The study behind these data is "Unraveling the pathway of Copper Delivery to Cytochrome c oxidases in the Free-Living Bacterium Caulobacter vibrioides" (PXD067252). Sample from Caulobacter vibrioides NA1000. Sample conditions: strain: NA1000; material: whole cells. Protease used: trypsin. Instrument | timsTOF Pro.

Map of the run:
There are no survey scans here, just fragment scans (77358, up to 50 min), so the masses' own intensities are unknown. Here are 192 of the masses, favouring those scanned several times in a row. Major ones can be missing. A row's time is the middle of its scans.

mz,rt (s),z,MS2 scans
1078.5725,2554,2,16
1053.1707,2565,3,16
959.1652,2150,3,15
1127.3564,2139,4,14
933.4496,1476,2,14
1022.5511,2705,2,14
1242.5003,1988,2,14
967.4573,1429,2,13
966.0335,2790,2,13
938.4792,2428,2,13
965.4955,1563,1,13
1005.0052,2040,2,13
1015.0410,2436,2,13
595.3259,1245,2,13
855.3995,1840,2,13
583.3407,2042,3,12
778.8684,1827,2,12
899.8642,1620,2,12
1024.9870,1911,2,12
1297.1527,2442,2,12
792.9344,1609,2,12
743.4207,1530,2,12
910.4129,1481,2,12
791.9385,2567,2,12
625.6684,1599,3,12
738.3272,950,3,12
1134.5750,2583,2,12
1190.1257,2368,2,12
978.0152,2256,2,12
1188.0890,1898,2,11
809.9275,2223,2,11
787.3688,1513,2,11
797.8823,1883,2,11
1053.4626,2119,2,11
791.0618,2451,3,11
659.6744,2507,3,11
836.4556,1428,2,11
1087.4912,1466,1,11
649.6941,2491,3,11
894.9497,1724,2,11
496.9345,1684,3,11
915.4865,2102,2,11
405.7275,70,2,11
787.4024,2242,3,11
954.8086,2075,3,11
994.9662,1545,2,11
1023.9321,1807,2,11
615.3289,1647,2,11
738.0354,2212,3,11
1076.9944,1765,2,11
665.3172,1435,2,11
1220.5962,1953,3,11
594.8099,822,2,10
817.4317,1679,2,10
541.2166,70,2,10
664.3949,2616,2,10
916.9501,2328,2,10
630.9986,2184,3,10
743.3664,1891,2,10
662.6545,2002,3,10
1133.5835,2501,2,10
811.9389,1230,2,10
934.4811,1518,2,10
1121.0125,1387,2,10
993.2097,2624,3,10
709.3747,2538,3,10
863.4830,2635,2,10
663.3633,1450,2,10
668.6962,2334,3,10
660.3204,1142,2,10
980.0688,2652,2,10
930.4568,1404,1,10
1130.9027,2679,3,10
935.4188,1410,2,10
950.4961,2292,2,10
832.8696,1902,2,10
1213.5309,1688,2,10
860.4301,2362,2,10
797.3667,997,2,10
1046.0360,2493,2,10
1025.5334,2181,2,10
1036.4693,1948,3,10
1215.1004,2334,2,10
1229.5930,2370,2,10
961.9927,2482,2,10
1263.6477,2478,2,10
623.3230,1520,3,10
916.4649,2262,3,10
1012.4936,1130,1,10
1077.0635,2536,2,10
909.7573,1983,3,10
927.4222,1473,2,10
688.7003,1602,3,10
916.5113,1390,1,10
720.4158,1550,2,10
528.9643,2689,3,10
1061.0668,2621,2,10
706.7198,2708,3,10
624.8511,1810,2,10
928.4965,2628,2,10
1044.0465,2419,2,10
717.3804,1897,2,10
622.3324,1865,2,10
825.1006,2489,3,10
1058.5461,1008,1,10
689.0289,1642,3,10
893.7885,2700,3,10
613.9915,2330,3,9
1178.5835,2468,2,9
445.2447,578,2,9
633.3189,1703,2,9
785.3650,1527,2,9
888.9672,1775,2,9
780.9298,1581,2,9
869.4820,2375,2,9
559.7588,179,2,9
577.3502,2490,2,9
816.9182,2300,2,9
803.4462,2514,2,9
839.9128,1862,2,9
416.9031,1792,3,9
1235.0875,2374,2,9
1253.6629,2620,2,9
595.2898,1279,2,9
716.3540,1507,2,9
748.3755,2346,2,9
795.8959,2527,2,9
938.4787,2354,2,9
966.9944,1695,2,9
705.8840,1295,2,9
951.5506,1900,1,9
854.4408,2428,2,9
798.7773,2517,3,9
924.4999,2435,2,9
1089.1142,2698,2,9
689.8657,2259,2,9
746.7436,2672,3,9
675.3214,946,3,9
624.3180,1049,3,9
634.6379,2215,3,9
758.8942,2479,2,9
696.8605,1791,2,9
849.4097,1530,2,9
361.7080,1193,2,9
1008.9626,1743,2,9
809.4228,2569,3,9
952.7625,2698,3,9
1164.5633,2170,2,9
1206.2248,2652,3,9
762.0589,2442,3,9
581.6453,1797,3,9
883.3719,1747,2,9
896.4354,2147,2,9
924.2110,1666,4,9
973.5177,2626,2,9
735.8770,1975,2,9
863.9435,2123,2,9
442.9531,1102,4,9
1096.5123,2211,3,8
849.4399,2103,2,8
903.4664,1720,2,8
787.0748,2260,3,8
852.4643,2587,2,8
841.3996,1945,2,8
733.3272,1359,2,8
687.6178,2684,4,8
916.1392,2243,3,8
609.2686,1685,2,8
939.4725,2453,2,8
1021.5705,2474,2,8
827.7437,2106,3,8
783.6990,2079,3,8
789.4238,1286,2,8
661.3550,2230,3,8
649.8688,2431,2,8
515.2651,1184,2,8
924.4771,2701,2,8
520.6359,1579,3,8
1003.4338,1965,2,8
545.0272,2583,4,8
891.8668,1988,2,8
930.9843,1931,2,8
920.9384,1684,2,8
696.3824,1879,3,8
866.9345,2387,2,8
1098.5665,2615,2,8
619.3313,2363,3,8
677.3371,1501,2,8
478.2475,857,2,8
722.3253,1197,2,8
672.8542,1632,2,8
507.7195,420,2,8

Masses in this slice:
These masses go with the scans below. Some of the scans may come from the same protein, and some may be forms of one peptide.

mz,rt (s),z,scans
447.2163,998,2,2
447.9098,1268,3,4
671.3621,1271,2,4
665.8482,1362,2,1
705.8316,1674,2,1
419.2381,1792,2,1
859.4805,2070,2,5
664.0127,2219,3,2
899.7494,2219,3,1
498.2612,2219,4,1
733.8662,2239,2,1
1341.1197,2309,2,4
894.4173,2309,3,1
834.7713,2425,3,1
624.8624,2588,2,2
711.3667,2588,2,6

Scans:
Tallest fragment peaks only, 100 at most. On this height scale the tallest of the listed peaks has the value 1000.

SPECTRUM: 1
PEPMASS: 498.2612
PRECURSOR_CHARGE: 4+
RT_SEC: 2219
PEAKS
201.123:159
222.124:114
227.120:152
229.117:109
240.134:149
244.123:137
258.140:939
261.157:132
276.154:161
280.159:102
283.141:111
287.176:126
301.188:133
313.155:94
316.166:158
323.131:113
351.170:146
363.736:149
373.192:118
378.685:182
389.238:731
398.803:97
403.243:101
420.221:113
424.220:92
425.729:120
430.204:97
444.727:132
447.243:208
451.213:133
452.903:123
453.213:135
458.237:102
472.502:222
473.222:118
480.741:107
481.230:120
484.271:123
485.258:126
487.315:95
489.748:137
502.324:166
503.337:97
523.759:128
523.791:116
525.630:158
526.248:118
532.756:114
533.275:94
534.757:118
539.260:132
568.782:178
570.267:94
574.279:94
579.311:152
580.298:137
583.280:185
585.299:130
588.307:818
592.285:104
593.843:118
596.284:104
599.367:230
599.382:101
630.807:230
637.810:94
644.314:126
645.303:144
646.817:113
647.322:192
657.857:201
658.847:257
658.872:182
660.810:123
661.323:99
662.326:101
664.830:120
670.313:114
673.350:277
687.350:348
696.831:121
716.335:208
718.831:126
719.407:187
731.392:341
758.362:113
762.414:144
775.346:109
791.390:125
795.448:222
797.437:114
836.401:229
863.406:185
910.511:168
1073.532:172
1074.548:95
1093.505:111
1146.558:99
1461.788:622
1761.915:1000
Explained peaks: y2 = 276.154, y3 = 389.238, y4 = 502.324, y5 = 599.382, y11++ = 657.857, y12 = 1461.788, y12++ = 731.392, y13++ = 795.448, y15 = 1761.915, b2 = 229.117, b11++ = 660.810, a2 = 201.123, a3 = 258.140, int PFA = 316.166
Interpretation: DLGDKFEDRPFAPIIEK (confidence 99%)
Source protein: Multifunctional fatty acid oxidation complex subunit alpha FadJ (CCNA_00074, A0A0H3C4F3)

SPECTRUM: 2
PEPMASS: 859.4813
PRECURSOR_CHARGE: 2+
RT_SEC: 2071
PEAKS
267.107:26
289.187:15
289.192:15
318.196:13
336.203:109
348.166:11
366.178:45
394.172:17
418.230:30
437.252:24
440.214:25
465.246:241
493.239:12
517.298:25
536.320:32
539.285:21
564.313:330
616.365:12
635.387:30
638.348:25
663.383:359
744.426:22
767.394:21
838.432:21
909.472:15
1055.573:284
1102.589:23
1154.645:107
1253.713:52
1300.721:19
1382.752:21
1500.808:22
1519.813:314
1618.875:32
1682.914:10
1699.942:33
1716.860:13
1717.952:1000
Explained peaks: y3 = 289.187, y4 = 418.230, y5 = 517.298, y6 = 616.365, y7 = 744.426, y10 = 1055.573, y11 = 1154.645, y12 = 1253.713, y13 = 1382.752, y14 = 1519.813, y15 = 1618.875, b3 = 336.203, b4 = 465.246, b5 = 564.313, b6 = 663.383, b10 = 1102.589, b12 = 1300.721, b14 = 1500.808, b3-H2O = 318.196, a4 = 437.252, a5 = 536.320, a6 = 635.387, p = 1717.952, int HE = 267.107, int VHE-H2O = 348.166, int VHE = 366.178, int PVDQ = 440.214, int PVDQV = 539.285, int PVDQVV = 638.348
Interpretation: VVHEVVPVDQVVEAAK (confidence 99%)
Source protein: Multifunctional fatty acid oxidation complex subunit alpha FadJ (CCNA_00074, A0A0H3C4F3)

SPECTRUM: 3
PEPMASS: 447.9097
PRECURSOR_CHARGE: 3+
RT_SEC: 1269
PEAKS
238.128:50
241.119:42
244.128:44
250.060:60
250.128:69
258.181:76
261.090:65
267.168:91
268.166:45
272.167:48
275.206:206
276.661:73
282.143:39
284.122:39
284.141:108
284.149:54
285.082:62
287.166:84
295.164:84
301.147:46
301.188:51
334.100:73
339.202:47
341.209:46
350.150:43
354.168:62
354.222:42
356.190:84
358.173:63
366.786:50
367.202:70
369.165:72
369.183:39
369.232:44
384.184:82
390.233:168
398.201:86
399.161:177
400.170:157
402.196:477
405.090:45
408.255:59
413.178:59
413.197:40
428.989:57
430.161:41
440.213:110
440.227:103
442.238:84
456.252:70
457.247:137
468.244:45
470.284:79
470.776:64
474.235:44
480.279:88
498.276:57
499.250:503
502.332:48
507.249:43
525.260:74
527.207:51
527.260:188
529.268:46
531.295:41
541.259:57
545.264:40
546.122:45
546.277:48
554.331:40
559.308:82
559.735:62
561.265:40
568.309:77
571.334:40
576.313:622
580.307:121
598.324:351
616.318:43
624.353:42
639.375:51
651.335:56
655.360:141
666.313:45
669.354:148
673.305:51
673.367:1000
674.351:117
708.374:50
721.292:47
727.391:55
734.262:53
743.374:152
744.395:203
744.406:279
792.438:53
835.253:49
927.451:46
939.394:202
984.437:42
Explained peaks: y2 = 275.206, y3 = 390.233, y4 = 576.313, y5 = 673.367, y6 = 744.406, b4 = 402.196, b5 = 499.250, b5++ = 250.128, b6 = 598.324, b7 = 669.354, y2-NH3 = 258.181, y5-H2O = 655.360, b4-H2O = 384.184, b5-H2O++ = 241.119, b6-H2O = 580.307, b7-H2O = 651.335, b10-H2O++ = 525.260, p-NH3+++ = 442.238, int DK = 244.128, int PVA = 268.166, int PW = 284.141, int KGDP = 398.201, int PWDK = 527.260
Interpretation: TKGDPVAPWDKK (confidence 99%)
Source protein: Multifunctional fatty acid oxidation complex subunit alpha FadJ (CCNA_00074, A0A0H3C4F3)

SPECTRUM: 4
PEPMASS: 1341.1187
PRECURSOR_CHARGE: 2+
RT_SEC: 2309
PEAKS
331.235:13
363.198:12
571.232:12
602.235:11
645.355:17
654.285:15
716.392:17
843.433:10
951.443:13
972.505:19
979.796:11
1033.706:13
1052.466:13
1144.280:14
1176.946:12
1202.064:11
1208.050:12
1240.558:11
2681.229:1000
Explained peaks: y3 = 331.235, y7 = 645.355, y8 = 716.392, y12 = 972.505, p = 2681.229
Interpretation: TTGFC(cam)AGADLGELGGGGGMAGGAAGGEAALK (confidence 60%)
Source protein: Multifunctional fatty acid oxidation complex subunit alpha FadJ (CCNA_00074, A0A0H3C4F3), if the peptide is right

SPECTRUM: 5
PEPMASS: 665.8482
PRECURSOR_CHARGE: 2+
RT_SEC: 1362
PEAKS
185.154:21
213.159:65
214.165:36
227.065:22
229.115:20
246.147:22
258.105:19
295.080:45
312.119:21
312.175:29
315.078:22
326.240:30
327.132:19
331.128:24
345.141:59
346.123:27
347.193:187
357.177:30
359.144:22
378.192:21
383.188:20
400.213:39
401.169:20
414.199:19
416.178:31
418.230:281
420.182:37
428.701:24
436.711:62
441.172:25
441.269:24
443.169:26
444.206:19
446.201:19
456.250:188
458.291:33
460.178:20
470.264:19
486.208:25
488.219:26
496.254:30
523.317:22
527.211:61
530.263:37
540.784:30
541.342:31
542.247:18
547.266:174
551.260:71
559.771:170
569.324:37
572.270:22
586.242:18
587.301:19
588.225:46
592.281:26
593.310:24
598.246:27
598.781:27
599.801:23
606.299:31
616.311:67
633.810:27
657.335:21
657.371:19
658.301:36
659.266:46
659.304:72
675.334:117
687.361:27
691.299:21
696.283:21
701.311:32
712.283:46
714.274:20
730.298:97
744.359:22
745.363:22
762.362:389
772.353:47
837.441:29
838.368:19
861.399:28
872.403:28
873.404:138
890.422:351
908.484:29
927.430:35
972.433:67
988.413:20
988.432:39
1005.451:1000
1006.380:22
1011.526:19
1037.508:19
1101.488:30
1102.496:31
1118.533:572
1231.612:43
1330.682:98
Explained peaks: y3 = 347.193, y4 = 418.230, y5 = 547.266, y6 = 675.334, y7 = 762.362, y8 = 890.422, y9 = 1005.451, y10 = 1118.533, y10++ = 559.771, y11 = 1231.612, y11++ = 616.311, b2 = 213.159, b3 = 326.240, b4 = 441.269, b5 = 569.324, y4-H2O = 400.213, y6-NH3 = 658.301, y7-H2O = 744.359, y8-H2O = 872.403, y8-NH3 = 873.404, y8-H2O++ = 436.711, y9-NH3 = 988.413, y10-NH3 = 1101.488, y10-NH3++ = 551.260, b10-H2O = 1037.508, p-NH3++ = 657.335, p = 1330.682, int SQE-H2O = 327.132, int SQE = 345.141, int IDQ = 357.177, int EAAE = 401.169, int SQEA = 416.178, int IDQS = 444.206, int LIDQ = 470.264, y10-NH3 13C = 1102.496
Interpretation: VLIDQSQEAAEK (confidence 99%)
Source protein: Multifunctional fatty acid oxidation complex subunit alpha FadJ (CCNA_00074, A0A0H3C4F3)

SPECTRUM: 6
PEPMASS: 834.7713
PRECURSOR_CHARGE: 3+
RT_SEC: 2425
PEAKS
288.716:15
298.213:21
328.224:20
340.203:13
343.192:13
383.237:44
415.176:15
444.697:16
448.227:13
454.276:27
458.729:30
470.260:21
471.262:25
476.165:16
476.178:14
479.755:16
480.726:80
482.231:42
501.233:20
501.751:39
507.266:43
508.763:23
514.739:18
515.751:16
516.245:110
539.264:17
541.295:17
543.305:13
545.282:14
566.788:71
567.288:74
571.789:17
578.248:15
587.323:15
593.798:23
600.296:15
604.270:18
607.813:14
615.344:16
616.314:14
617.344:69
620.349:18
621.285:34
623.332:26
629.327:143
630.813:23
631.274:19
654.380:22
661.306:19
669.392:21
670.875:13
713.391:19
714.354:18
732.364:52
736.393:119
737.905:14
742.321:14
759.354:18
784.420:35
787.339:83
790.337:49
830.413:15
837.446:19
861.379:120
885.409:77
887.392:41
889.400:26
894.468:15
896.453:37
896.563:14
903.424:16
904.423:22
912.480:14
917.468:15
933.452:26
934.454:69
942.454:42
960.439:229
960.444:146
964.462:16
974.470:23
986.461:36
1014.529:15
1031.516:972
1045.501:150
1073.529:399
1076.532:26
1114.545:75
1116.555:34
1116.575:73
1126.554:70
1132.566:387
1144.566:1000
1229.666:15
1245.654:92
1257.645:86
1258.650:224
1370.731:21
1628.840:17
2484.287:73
Explained peaks: y3 = 383.237, y4 = 454.276, y5 = 617.344, y6 = 732.364, y8 = 934.454, y9 = 1031.516, y10 = 1132.566, y10++ = 566.788, y11 = 1245.654, y11++ = 623.332, b4 = 476.178, b5 = 604.270, b7 = 790.337, b8 = 861.379, b9 = 960.444, b9++ = 480.726, b10 = 1073.529, b11 = 1144.566, b12 = 1257.645, b12++ = 629.327, b13 = 1370.731, b14++ = 736.393, y6-H2O = 714.354, y8-H2O++ = 458.729, y10-H2O = 1114.545, b11-H2O = 1126.554, a11 = 1116.575, int LAL = 298.213, int LIT = 328.224, int PTTDY = 578.248, y10++ 13C = 567.288
Interpretation: MTQDKADAVLALITPTTDYAHVK (confidence 99%)
Source protein: Multifunctional fatty acid oxidation complex subunit alpha FadJ (CCNA_00074, A0A0H3C4F3)

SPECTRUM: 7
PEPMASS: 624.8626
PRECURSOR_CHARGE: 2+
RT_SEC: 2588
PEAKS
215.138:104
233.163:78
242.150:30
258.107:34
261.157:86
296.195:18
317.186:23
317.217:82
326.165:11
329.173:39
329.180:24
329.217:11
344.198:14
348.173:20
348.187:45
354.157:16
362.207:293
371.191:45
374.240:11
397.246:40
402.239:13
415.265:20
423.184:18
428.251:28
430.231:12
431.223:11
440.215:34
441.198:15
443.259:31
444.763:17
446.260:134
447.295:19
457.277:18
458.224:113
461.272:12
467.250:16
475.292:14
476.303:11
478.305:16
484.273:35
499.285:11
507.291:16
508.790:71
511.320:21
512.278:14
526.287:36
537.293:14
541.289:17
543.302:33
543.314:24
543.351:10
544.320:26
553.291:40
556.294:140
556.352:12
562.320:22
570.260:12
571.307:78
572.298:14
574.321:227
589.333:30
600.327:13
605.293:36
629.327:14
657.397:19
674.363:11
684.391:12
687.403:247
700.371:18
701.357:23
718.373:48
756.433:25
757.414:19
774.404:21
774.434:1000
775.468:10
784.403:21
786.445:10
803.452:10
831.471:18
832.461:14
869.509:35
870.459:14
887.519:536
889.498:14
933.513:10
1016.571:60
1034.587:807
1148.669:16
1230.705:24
Explained peaks: y3 = 317.217, y4 = 446.260, y5 = 574.321, y6 = 687.403, y7 = 774.434, y8 = 887.519, y9 = 1034.587, b2 = 215.138, b3 = 362.207, b4 = 475.292, b5 = 562.320, y4-H2O = 428.251, y7-NH3 = 757.414, y8-H2O = 869.509, y9-H2O = 1016.571, y9-H2O++ = 508.790, b3-H2O = 344.198, b4-H2O = 457.277, b6-H2O = 657.397, b7-NH3 = 786.445, a4 = 447.295, int LF-CO = 233.163, int LQ = 242.150, int QE = 258.107, int LF = 261.157, int SLQ = 329.180, int LQE = 371.191, int SLQE = 458.224, int LFLS = 461.272, int LQEL = 484.273
Interpretation: TLFLSLQELGK (confidence 99%)
Source protein: Multifunctional fatty acid oxidation complex subunit alpha FadJ (CCNA_00074, A0A0H3C4F3)

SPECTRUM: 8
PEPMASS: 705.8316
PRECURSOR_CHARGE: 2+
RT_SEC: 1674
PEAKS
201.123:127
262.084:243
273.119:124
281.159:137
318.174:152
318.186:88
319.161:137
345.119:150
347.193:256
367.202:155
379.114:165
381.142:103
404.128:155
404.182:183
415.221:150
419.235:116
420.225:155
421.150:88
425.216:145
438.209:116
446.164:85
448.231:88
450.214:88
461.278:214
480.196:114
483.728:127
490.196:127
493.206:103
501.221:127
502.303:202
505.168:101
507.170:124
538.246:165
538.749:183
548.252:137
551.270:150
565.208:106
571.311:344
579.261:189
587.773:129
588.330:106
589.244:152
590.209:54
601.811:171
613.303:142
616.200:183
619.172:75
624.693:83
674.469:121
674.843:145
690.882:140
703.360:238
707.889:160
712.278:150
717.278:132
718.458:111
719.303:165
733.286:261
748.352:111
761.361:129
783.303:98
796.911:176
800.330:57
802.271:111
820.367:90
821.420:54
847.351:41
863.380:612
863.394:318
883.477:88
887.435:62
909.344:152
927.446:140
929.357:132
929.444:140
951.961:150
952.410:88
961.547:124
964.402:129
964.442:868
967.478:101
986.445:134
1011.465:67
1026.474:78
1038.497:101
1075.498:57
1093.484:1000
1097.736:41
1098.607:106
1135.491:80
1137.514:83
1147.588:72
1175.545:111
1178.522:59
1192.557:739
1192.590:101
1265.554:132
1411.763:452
Explained peaks: y3 = 347.193, y5 = 588.330, y6 = 703.360, y7 = 863.394, y8 = 964.442, y9 = 1093.484, y10 = 1192.557, b3 = 318.186, b10 = 1135.491, y5-NH3 = 571.311, y9-H2O++ = 538.246, y10-NH3 = 1175.545, y10-H2O++ = 587.773, int VETC(cam) = 490.196, int TC(cam)DQ = 505.168, y9-H2O++ 13C = 538.749
Interpretation: AFVETC(cam)DQLAQ(deam)K (confidence 98%)
Source protein: Multifunctional fatty acid oxidation complex subunit alpha FadJ (CCNA_00074, A0A0H3C4F3)

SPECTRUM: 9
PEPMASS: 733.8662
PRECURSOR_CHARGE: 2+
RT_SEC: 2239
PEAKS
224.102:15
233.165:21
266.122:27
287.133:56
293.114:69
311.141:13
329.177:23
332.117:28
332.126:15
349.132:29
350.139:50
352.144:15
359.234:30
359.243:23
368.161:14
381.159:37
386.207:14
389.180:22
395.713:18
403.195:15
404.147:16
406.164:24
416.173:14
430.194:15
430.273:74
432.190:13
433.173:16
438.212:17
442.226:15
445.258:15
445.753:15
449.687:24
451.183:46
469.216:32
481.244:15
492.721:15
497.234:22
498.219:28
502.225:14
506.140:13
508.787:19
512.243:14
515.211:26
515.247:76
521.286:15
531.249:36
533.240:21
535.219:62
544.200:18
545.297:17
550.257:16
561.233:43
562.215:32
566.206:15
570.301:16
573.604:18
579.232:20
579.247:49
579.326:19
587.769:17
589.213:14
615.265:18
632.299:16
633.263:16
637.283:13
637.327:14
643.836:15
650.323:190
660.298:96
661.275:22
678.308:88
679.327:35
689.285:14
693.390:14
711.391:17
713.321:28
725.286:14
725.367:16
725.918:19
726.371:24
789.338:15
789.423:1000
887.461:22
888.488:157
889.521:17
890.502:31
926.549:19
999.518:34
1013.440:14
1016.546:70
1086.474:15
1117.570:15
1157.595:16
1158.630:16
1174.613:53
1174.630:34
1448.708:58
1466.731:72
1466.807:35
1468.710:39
Explained peaks: y3 = 359.243, y4 = 430.273, y5 = 545.297, y7 = 789.423, y8 = 888.488, y9 = 1016.546, y9++ = 508.787, y11 = 1174.613, b2 = 293.114, b3 = 350.139, b4 = 451.183, b5 = 579.247, b6 = 678.308, y7-H2O++ = 386.207, y9-NH3 = 999.518, y11-NH3 = 1157.595, b3-H2O = 332.126, b4-H2O = 433.173, b5-H2O = 561.233, b5-NH3 = 562.215, b6-H2O = 660.298, b6-NH3 = 661.275, p-NH3++ = 725.367, p = 1466.731, int GTQ = 287.133, int EGTQ = 416.173, int PFDAA = 502.225
Interpretation: YEGTQVPFDAAIR (confidence 99%)
Source protein: Multifunctional fatty acid oxidation complex subunit alpha FadJ (CCNA_00074, A0A0H3C4F3)

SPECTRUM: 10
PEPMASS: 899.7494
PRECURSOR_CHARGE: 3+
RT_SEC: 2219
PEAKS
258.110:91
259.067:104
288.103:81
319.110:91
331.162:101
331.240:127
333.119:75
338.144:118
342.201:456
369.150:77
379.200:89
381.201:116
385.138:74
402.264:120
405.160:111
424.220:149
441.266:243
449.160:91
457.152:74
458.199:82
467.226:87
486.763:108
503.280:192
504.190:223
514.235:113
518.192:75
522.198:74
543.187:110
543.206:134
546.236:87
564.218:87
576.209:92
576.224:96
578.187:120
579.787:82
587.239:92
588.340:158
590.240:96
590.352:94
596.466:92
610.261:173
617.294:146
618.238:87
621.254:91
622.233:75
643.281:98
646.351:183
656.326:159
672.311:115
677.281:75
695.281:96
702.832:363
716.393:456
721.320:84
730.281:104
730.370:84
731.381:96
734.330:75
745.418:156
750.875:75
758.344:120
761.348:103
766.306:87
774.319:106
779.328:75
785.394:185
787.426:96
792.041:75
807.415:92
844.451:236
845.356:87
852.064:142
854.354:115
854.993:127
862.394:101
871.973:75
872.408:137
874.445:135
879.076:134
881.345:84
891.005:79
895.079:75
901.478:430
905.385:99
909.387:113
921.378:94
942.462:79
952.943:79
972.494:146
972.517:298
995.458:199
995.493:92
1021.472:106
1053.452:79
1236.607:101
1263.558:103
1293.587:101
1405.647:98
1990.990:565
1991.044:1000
Explained peaks: y3 = 331.240, y4 = 402.264, y6 = 588.340, y8 = 716.393, y9 = 787.426, y10 = 844.451, y11 = 901.478, y12 = 972.517, y12++ = 486.763, y15++ = 617.294, y18++ = 702.832, b7 = 695.281, b8 = 766.306, b9 = 881.345, b13 = 1293.587, y14-H2O++ = 579.787, y25-H2O++ = 1021.472, b7-H2O = 677.281, int GEA = 258.110
Interpretation: TTGFC(cam)AGADLGELGGGGGM(ox)AGGAAGGEAALK (confidence 90%)
Source protein: Multifunctional fatty acid oxidation complex subunit alpha FadJ (CCNA_00074, A0A0H3C4F3)

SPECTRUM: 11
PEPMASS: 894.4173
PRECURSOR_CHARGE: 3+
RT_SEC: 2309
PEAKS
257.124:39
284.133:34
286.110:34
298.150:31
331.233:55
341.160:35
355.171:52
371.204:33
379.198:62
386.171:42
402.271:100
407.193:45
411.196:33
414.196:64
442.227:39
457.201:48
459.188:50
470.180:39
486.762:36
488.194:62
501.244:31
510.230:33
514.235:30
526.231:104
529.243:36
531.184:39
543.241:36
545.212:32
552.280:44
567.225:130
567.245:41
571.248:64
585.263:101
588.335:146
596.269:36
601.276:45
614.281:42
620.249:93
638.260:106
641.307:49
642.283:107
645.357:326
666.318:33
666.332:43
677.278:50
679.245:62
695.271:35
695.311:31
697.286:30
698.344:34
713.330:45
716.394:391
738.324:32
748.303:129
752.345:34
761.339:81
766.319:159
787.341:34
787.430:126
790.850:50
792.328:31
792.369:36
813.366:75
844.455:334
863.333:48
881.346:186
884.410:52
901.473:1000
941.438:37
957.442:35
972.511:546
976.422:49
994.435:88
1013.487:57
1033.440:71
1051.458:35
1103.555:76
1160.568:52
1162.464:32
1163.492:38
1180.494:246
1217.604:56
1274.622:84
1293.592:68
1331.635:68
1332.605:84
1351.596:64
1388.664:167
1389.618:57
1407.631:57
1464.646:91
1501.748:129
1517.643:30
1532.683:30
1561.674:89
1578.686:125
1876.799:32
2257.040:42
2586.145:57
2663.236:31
Relative to scan 10, this peptide measures about 16.00 Da lighter. The peaks in common include that scan's y4, y6, y8, y9, y10, y11, y12 and y12++.
Explained peaks: y3 = 331.233, y4 = 402.271, y6 = 588.335, y7 = 645.357, y8 = 716.394, y9 = 787.430, y10 = 844.455, y11 = 901.473, y12 = 972.511, y12++ = 486.762, y13 = 1103.555, y13++ = 552.280, y14 = 1160.568, y15 = 1217.604, y16 = 1274.622, y17 = 1331.635, y17++ = 666.318, y18 = 1388.664, y19 = 1501.748, b4 = 407.193, b5 = 567.225, b6 = 638.260, b8 = 766.319, b9 = 881.346, b10 = 994.435, b11 = 1051.458, b12 = 1180.494, b13 = 1293.592, b15 = 1407.631, b16 = 1464.646, b18 = 1578.686, y25-H2O++ = 1013.487, y27-H2O = 2257.040, b6-H2O = 620.249, b7-H2O = 677.278, b8-H2O = 748.303, b9-H2O = 863.333, b10-H2O = 976.422, b11-H2O = 1033.440, b14-H2O = 1332.605, b15-H2O = 1389.618, b22-H2O = 1876.799, a4 = 379.198, a8 = 738.324, int AGGA = 257.124
Interpretation: TTGFC(cam)AGADLGELGGGGGMAGGAAGGEAALK (confidence 99%)
Source protein: Multifunctional fatty acid oxidation complex subunit alpha FadJ (CCNA_00074, A0A0H3C4F3)

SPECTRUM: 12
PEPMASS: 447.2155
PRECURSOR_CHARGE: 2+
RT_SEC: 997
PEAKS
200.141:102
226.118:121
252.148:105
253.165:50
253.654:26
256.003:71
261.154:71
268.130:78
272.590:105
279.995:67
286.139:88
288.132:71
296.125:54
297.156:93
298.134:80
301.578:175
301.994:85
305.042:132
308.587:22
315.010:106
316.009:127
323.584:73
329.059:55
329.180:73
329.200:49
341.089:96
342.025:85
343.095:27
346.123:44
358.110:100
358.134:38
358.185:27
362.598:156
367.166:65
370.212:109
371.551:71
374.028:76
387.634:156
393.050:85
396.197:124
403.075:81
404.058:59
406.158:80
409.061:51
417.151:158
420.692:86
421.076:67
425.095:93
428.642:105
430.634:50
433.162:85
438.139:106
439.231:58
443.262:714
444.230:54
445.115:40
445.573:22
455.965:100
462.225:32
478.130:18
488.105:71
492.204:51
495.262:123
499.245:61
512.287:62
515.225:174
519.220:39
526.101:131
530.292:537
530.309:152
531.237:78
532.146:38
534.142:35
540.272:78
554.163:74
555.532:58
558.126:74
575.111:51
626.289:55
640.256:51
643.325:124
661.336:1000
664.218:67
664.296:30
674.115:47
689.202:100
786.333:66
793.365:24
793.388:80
Explained peaks: y4 = 443.262, y5 = 530.292, y6 = 661.336, y2-H2O = 200.141, y3-NH3 = 329.180, y5-H2O = 512.287, y6-H2O = 643.325, b3-H2O = 346.123, b4-H2O = 433.162, int PQA = 297.156
Interpretation: TMMSPQAK (confidence 90%)
Source protein: Multifunctional fatty acid oxidation complex subunit alpha FadJ (CCNA_00074, A0A0H3C4F3)

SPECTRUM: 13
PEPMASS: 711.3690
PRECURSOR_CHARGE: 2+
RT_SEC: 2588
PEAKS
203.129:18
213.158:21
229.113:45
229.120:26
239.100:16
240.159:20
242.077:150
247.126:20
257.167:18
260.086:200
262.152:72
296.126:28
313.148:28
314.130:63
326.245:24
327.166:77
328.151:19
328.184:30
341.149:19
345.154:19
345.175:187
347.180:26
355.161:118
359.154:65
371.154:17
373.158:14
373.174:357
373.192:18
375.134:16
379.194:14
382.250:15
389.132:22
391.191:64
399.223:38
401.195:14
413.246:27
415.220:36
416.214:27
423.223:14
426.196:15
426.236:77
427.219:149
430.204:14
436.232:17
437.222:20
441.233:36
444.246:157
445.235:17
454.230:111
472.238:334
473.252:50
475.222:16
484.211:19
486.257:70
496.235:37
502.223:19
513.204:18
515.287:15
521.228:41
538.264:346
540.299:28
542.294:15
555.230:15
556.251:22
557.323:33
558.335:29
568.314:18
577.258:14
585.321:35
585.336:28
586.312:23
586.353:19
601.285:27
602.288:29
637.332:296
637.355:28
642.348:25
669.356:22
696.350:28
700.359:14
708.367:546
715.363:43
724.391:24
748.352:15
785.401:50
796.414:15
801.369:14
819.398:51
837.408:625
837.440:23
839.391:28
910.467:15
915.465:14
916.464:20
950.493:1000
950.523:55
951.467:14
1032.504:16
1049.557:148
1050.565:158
Explained peaks: y2 = 262.152, y3 = 391.191, y4 = 538.264, y5 = 637.332, y6 = 708.367, y7 = 837.408, y8 = 950.493, y9 = 1049.557, b3 = 260.086, b4 = 373.174, b5 = 472.238, b6 = 585.321, b8 = 785.401, y4-NH3 = 521.228, y7-H2O = 819.398, b3-H2O = 242.077, b4-H2O = 355.161, b5-H2O = 454.230, b7-H2O = 696.350, a4 = 345.175, a5 = 444.246, int LV = 213.158, int DL = 229.120, int LVI = 326.245, int DLV = 328.184, int SDLV = 415.220, y9 13C = 1050.565
Interpretation: GSDLVIEAVFESR (confidence 99%)
Source protein: Multifunctional fatty acid oxidation complex subunit alpha FadJ (CCNA_00074, A0A0H3C4F3)

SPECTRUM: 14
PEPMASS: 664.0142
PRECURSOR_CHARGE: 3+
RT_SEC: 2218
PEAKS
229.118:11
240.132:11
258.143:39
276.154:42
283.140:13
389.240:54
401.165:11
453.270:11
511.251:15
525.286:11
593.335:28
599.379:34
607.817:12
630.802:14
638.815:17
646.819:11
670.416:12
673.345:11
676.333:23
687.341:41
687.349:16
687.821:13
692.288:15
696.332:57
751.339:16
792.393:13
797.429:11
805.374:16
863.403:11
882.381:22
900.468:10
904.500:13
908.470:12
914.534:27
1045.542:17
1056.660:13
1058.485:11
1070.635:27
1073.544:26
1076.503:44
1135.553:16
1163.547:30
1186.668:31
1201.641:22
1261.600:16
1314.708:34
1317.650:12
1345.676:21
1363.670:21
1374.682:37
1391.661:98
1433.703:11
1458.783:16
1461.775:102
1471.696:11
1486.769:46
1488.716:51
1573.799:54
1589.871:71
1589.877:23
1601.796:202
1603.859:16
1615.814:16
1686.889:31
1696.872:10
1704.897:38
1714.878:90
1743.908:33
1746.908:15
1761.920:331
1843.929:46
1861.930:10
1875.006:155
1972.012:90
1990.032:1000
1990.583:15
The same neutral mass as scan 1, at another charge and at about the same time. Shared peaks include scan 1's b2, y2, y3, y5, y12 and y15.
Explained peaks: y2 = 276.154, y3 = 389.240, y5 = 599.379, y6 = 670.416, y8 = 914.534, y9 = 1070.635, y10++ = 593.335, y11 = 1314.708, y12 = 1461.775, y13 = 1589.871, y14 = 1704.897, y15 = 1761.920, y16 = 1875.006, b2 = 229.118, b4 = 401.165, b6 = 676.333, b7 = 805.374, b9 = 1076.503, b12 = 1391.661, b12++ = 696.332, b13 = 1488.716, b14 = 1601.796, b15 = 1714.878, b16 = 1843.929, y14-H2O = 1686.889, y15-H2O = 1743.908, b5-H2O = 511.251, b9-H2O = 1058.485, b12-NH3++ = 687.821, b13-NH3 = 1471.696, b14-H2O++ = 792.393, b15-H2O = 1696.872, a3 = 258.143, a12 = 1363.670, a14 = 1573.799, p = 1990.032, int PIIE = 453.270
Interpretation: DLGDKFEDRPFAPIIEK (confidence 99%)
Source protein: Multifunctional fatty acid oxidation complex subunit alpha FadJ (CCNA_00074, A0A0H3C4F3)

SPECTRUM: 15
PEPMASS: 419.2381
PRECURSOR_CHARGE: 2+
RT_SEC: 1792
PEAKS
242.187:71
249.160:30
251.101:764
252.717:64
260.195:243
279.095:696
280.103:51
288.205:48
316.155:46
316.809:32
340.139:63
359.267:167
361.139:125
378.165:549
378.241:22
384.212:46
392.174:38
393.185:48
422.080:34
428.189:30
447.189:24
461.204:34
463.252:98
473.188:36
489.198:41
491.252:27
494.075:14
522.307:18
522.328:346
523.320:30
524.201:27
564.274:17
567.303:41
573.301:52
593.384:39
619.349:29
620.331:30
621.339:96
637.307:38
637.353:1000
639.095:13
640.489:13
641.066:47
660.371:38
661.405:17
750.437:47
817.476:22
Explained peaks: y2 = 260.195, y3 = 359.267, y4 = 522.328, y5 = 637.353, y6 = 750.437, b3 = 316.155, y2-H2O = 242.187, y5-H2O = 619.349, y5-NH3 = 620.331, b4-H2O = 461.204, int DYV = 378.165, int IDYV = 491.252
Interpretation: SIDYVLK (confidence 99%)
Source protein: Multifunctional fatty acid oxidation complex subunit alpha FadJ (CCNA_00074, A0A0H3C4F3)

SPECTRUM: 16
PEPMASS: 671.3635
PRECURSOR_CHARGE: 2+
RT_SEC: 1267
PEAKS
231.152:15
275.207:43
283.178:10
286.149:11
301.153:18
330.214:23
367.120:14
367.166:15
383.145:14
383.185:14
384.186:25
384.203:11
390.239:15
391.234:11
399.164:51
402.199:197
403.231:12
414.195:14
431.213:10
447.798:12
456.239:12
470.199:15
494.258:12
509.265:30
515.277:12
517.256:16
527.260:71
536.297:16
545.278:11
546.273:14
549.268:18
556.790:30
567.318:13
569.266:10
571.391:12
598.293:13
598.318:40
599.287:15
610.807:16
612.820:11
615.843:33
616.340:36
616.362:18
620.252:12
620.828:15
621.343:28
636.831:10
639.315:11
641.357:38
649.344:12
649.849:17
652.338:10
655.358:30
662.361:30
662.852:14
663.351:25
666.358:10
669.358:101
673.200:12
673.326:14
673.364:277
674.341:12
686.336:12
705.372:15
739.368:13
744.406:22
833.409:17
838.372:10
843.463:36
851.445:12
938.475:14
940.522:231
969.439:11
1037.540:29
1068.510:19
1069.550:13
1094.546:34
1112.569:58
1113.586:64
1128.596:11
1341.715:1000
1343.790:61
The same neutral mass as scan 3, at another charge and at about the same time. Recurring here: scan 3's b4, b6, b7, y2, y3, y5 and y6.
Explained peaks: y2 = 275.207, y3 = 390.239, y5 = 673.364, y6 = 744.406, y7 = 843.463, y8 = 940.522, y10 = 1112.569, y10++ = 556.790, y11++ = 620.828, b4 = 402.199, b6 = 598.318, b7 = 669.358, y5-H2O = 655.358, y9-H2O = 1037.540, y10-H2O = 1094.546, b4-H2O = 384.186, b7-NH3 = 652.338, a7 = 641.357, p-H2O++ = 662.361, p-NH3++ = 662.852, p = 1341.715, int PWD = 399.164, int APWD = 470.199, int PWDK = 527.260
Interpretation: TKGDPVAPWDKK (confidence 99%)
Source protein: Multifunctional fatty acid oxidation complex subunit alpha FadJ (CCNA_00074, A0A0H3C4F3)

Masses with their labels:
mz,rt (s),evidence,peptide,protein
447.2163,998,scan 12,TMMSPQAK,Multifunctional fatty acid oxidation complex subunit alpha FadJ (A0A0H3C4F3)
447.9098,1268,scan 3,TKGDPVAPWDKK,Multifunctional fatty acid oxidation complex subunit alpha FadJ (A0A0H3C4F3)
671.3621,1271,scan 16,TKGDPVAPWDKK,Multifunctional fatty acid oxidation complex subunit alpha FadJ (A0A0H3C4F3)
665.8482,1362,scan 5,VLIDQSQEAAEK,Multifunctional fatty acid oxidation complex subunit alpha FadJ (A0A0H3C4F3)
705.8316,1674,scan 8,AFVETC(cam)DQLAQ(deam)K,Multifunctional fatty acid oxidation complex subunit alpha FadJ (A0A0H3C4F3)
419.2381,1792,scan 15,SIDYVLK,Multifunctional fatty acid oxidation complex subunit alpha FadJ (A0A0H3C4F3)
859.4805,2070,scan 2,VVHEVVPVDQVVEAAK,Multifunctional fatty acid oxidation complex subunit alpha FadJ (A0A0H3C4F3)
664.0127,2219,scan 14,DLGDKFEDRPFAPIIEK,Multifunctional fatty acid oxidation complex subunit alpha FadJ (A0A0H3C4F3)
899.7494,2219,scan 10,TTGFC(cam)AGADLGELGGGGGM(ox)AGGAAGGEAALK,Multifunctional fatty acid oxidation complex subunit alpha FadJ (A0A0H3C4F3)
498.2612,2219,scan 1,DLGDKFEDRPFAPIIEK,Multifunctional fatty acid oxidation complex subunit alpha FadJ (A0A0H3C4F3)
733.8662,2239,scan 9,YEGTQVPFDAAIR,Multifunctional fatty acid oxidation complex subunit alpha FadJ (A0A0H3C4F3)
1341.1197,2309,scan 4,TTGFC(cam)AGADLGELGGGGGMAGGAAGGEAALK (uncertain),"Multifunctional fatty acid oxidation complex subunit alpha FadJ (A0A0H3C4F3), if the peptide is right"
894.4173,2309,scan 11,TTGFC(cam)AGADLGELGGGGGMAGGAAGGEAALK,Multifunctional fatty acid oxidation complex subunit alpha FadJ (A0A0H3C4F3)
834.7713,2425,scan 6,MTQDKADAVLALITPTTDYAHVK,Multifunctional fatty acid oxidation complex subunit alpha FadJ (A0A0H3C4F3)
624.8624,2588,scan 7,TLFLSLQELGK,Multifunctional fatty acid oxidation complex subunit alpha FadJ (A0A0H3C4F3)
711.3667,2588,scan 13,GSDLVIEAVFESR,Multifunctional fatty acid oxidation complex subunit alpha FadJ (A0A0H3C4F3)

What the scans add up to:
- Scans 1, 2, 3, 5, 6, 7, 8, 9, 10, 11, 12, 13, 14, 15 and 16: 12 peptides of Multifunctional fatty acid oxidation complex subunit alpha FadJ (CCNA_00074, A0A0H3C4F3). These scans cover residues 59-89, 192-207, 212-223, 267-279, 288-295, 300-310, 350-361, 379-414, 487-493, 568-584 and 689-700 of its 733 residues. Scan 4 may belong here too.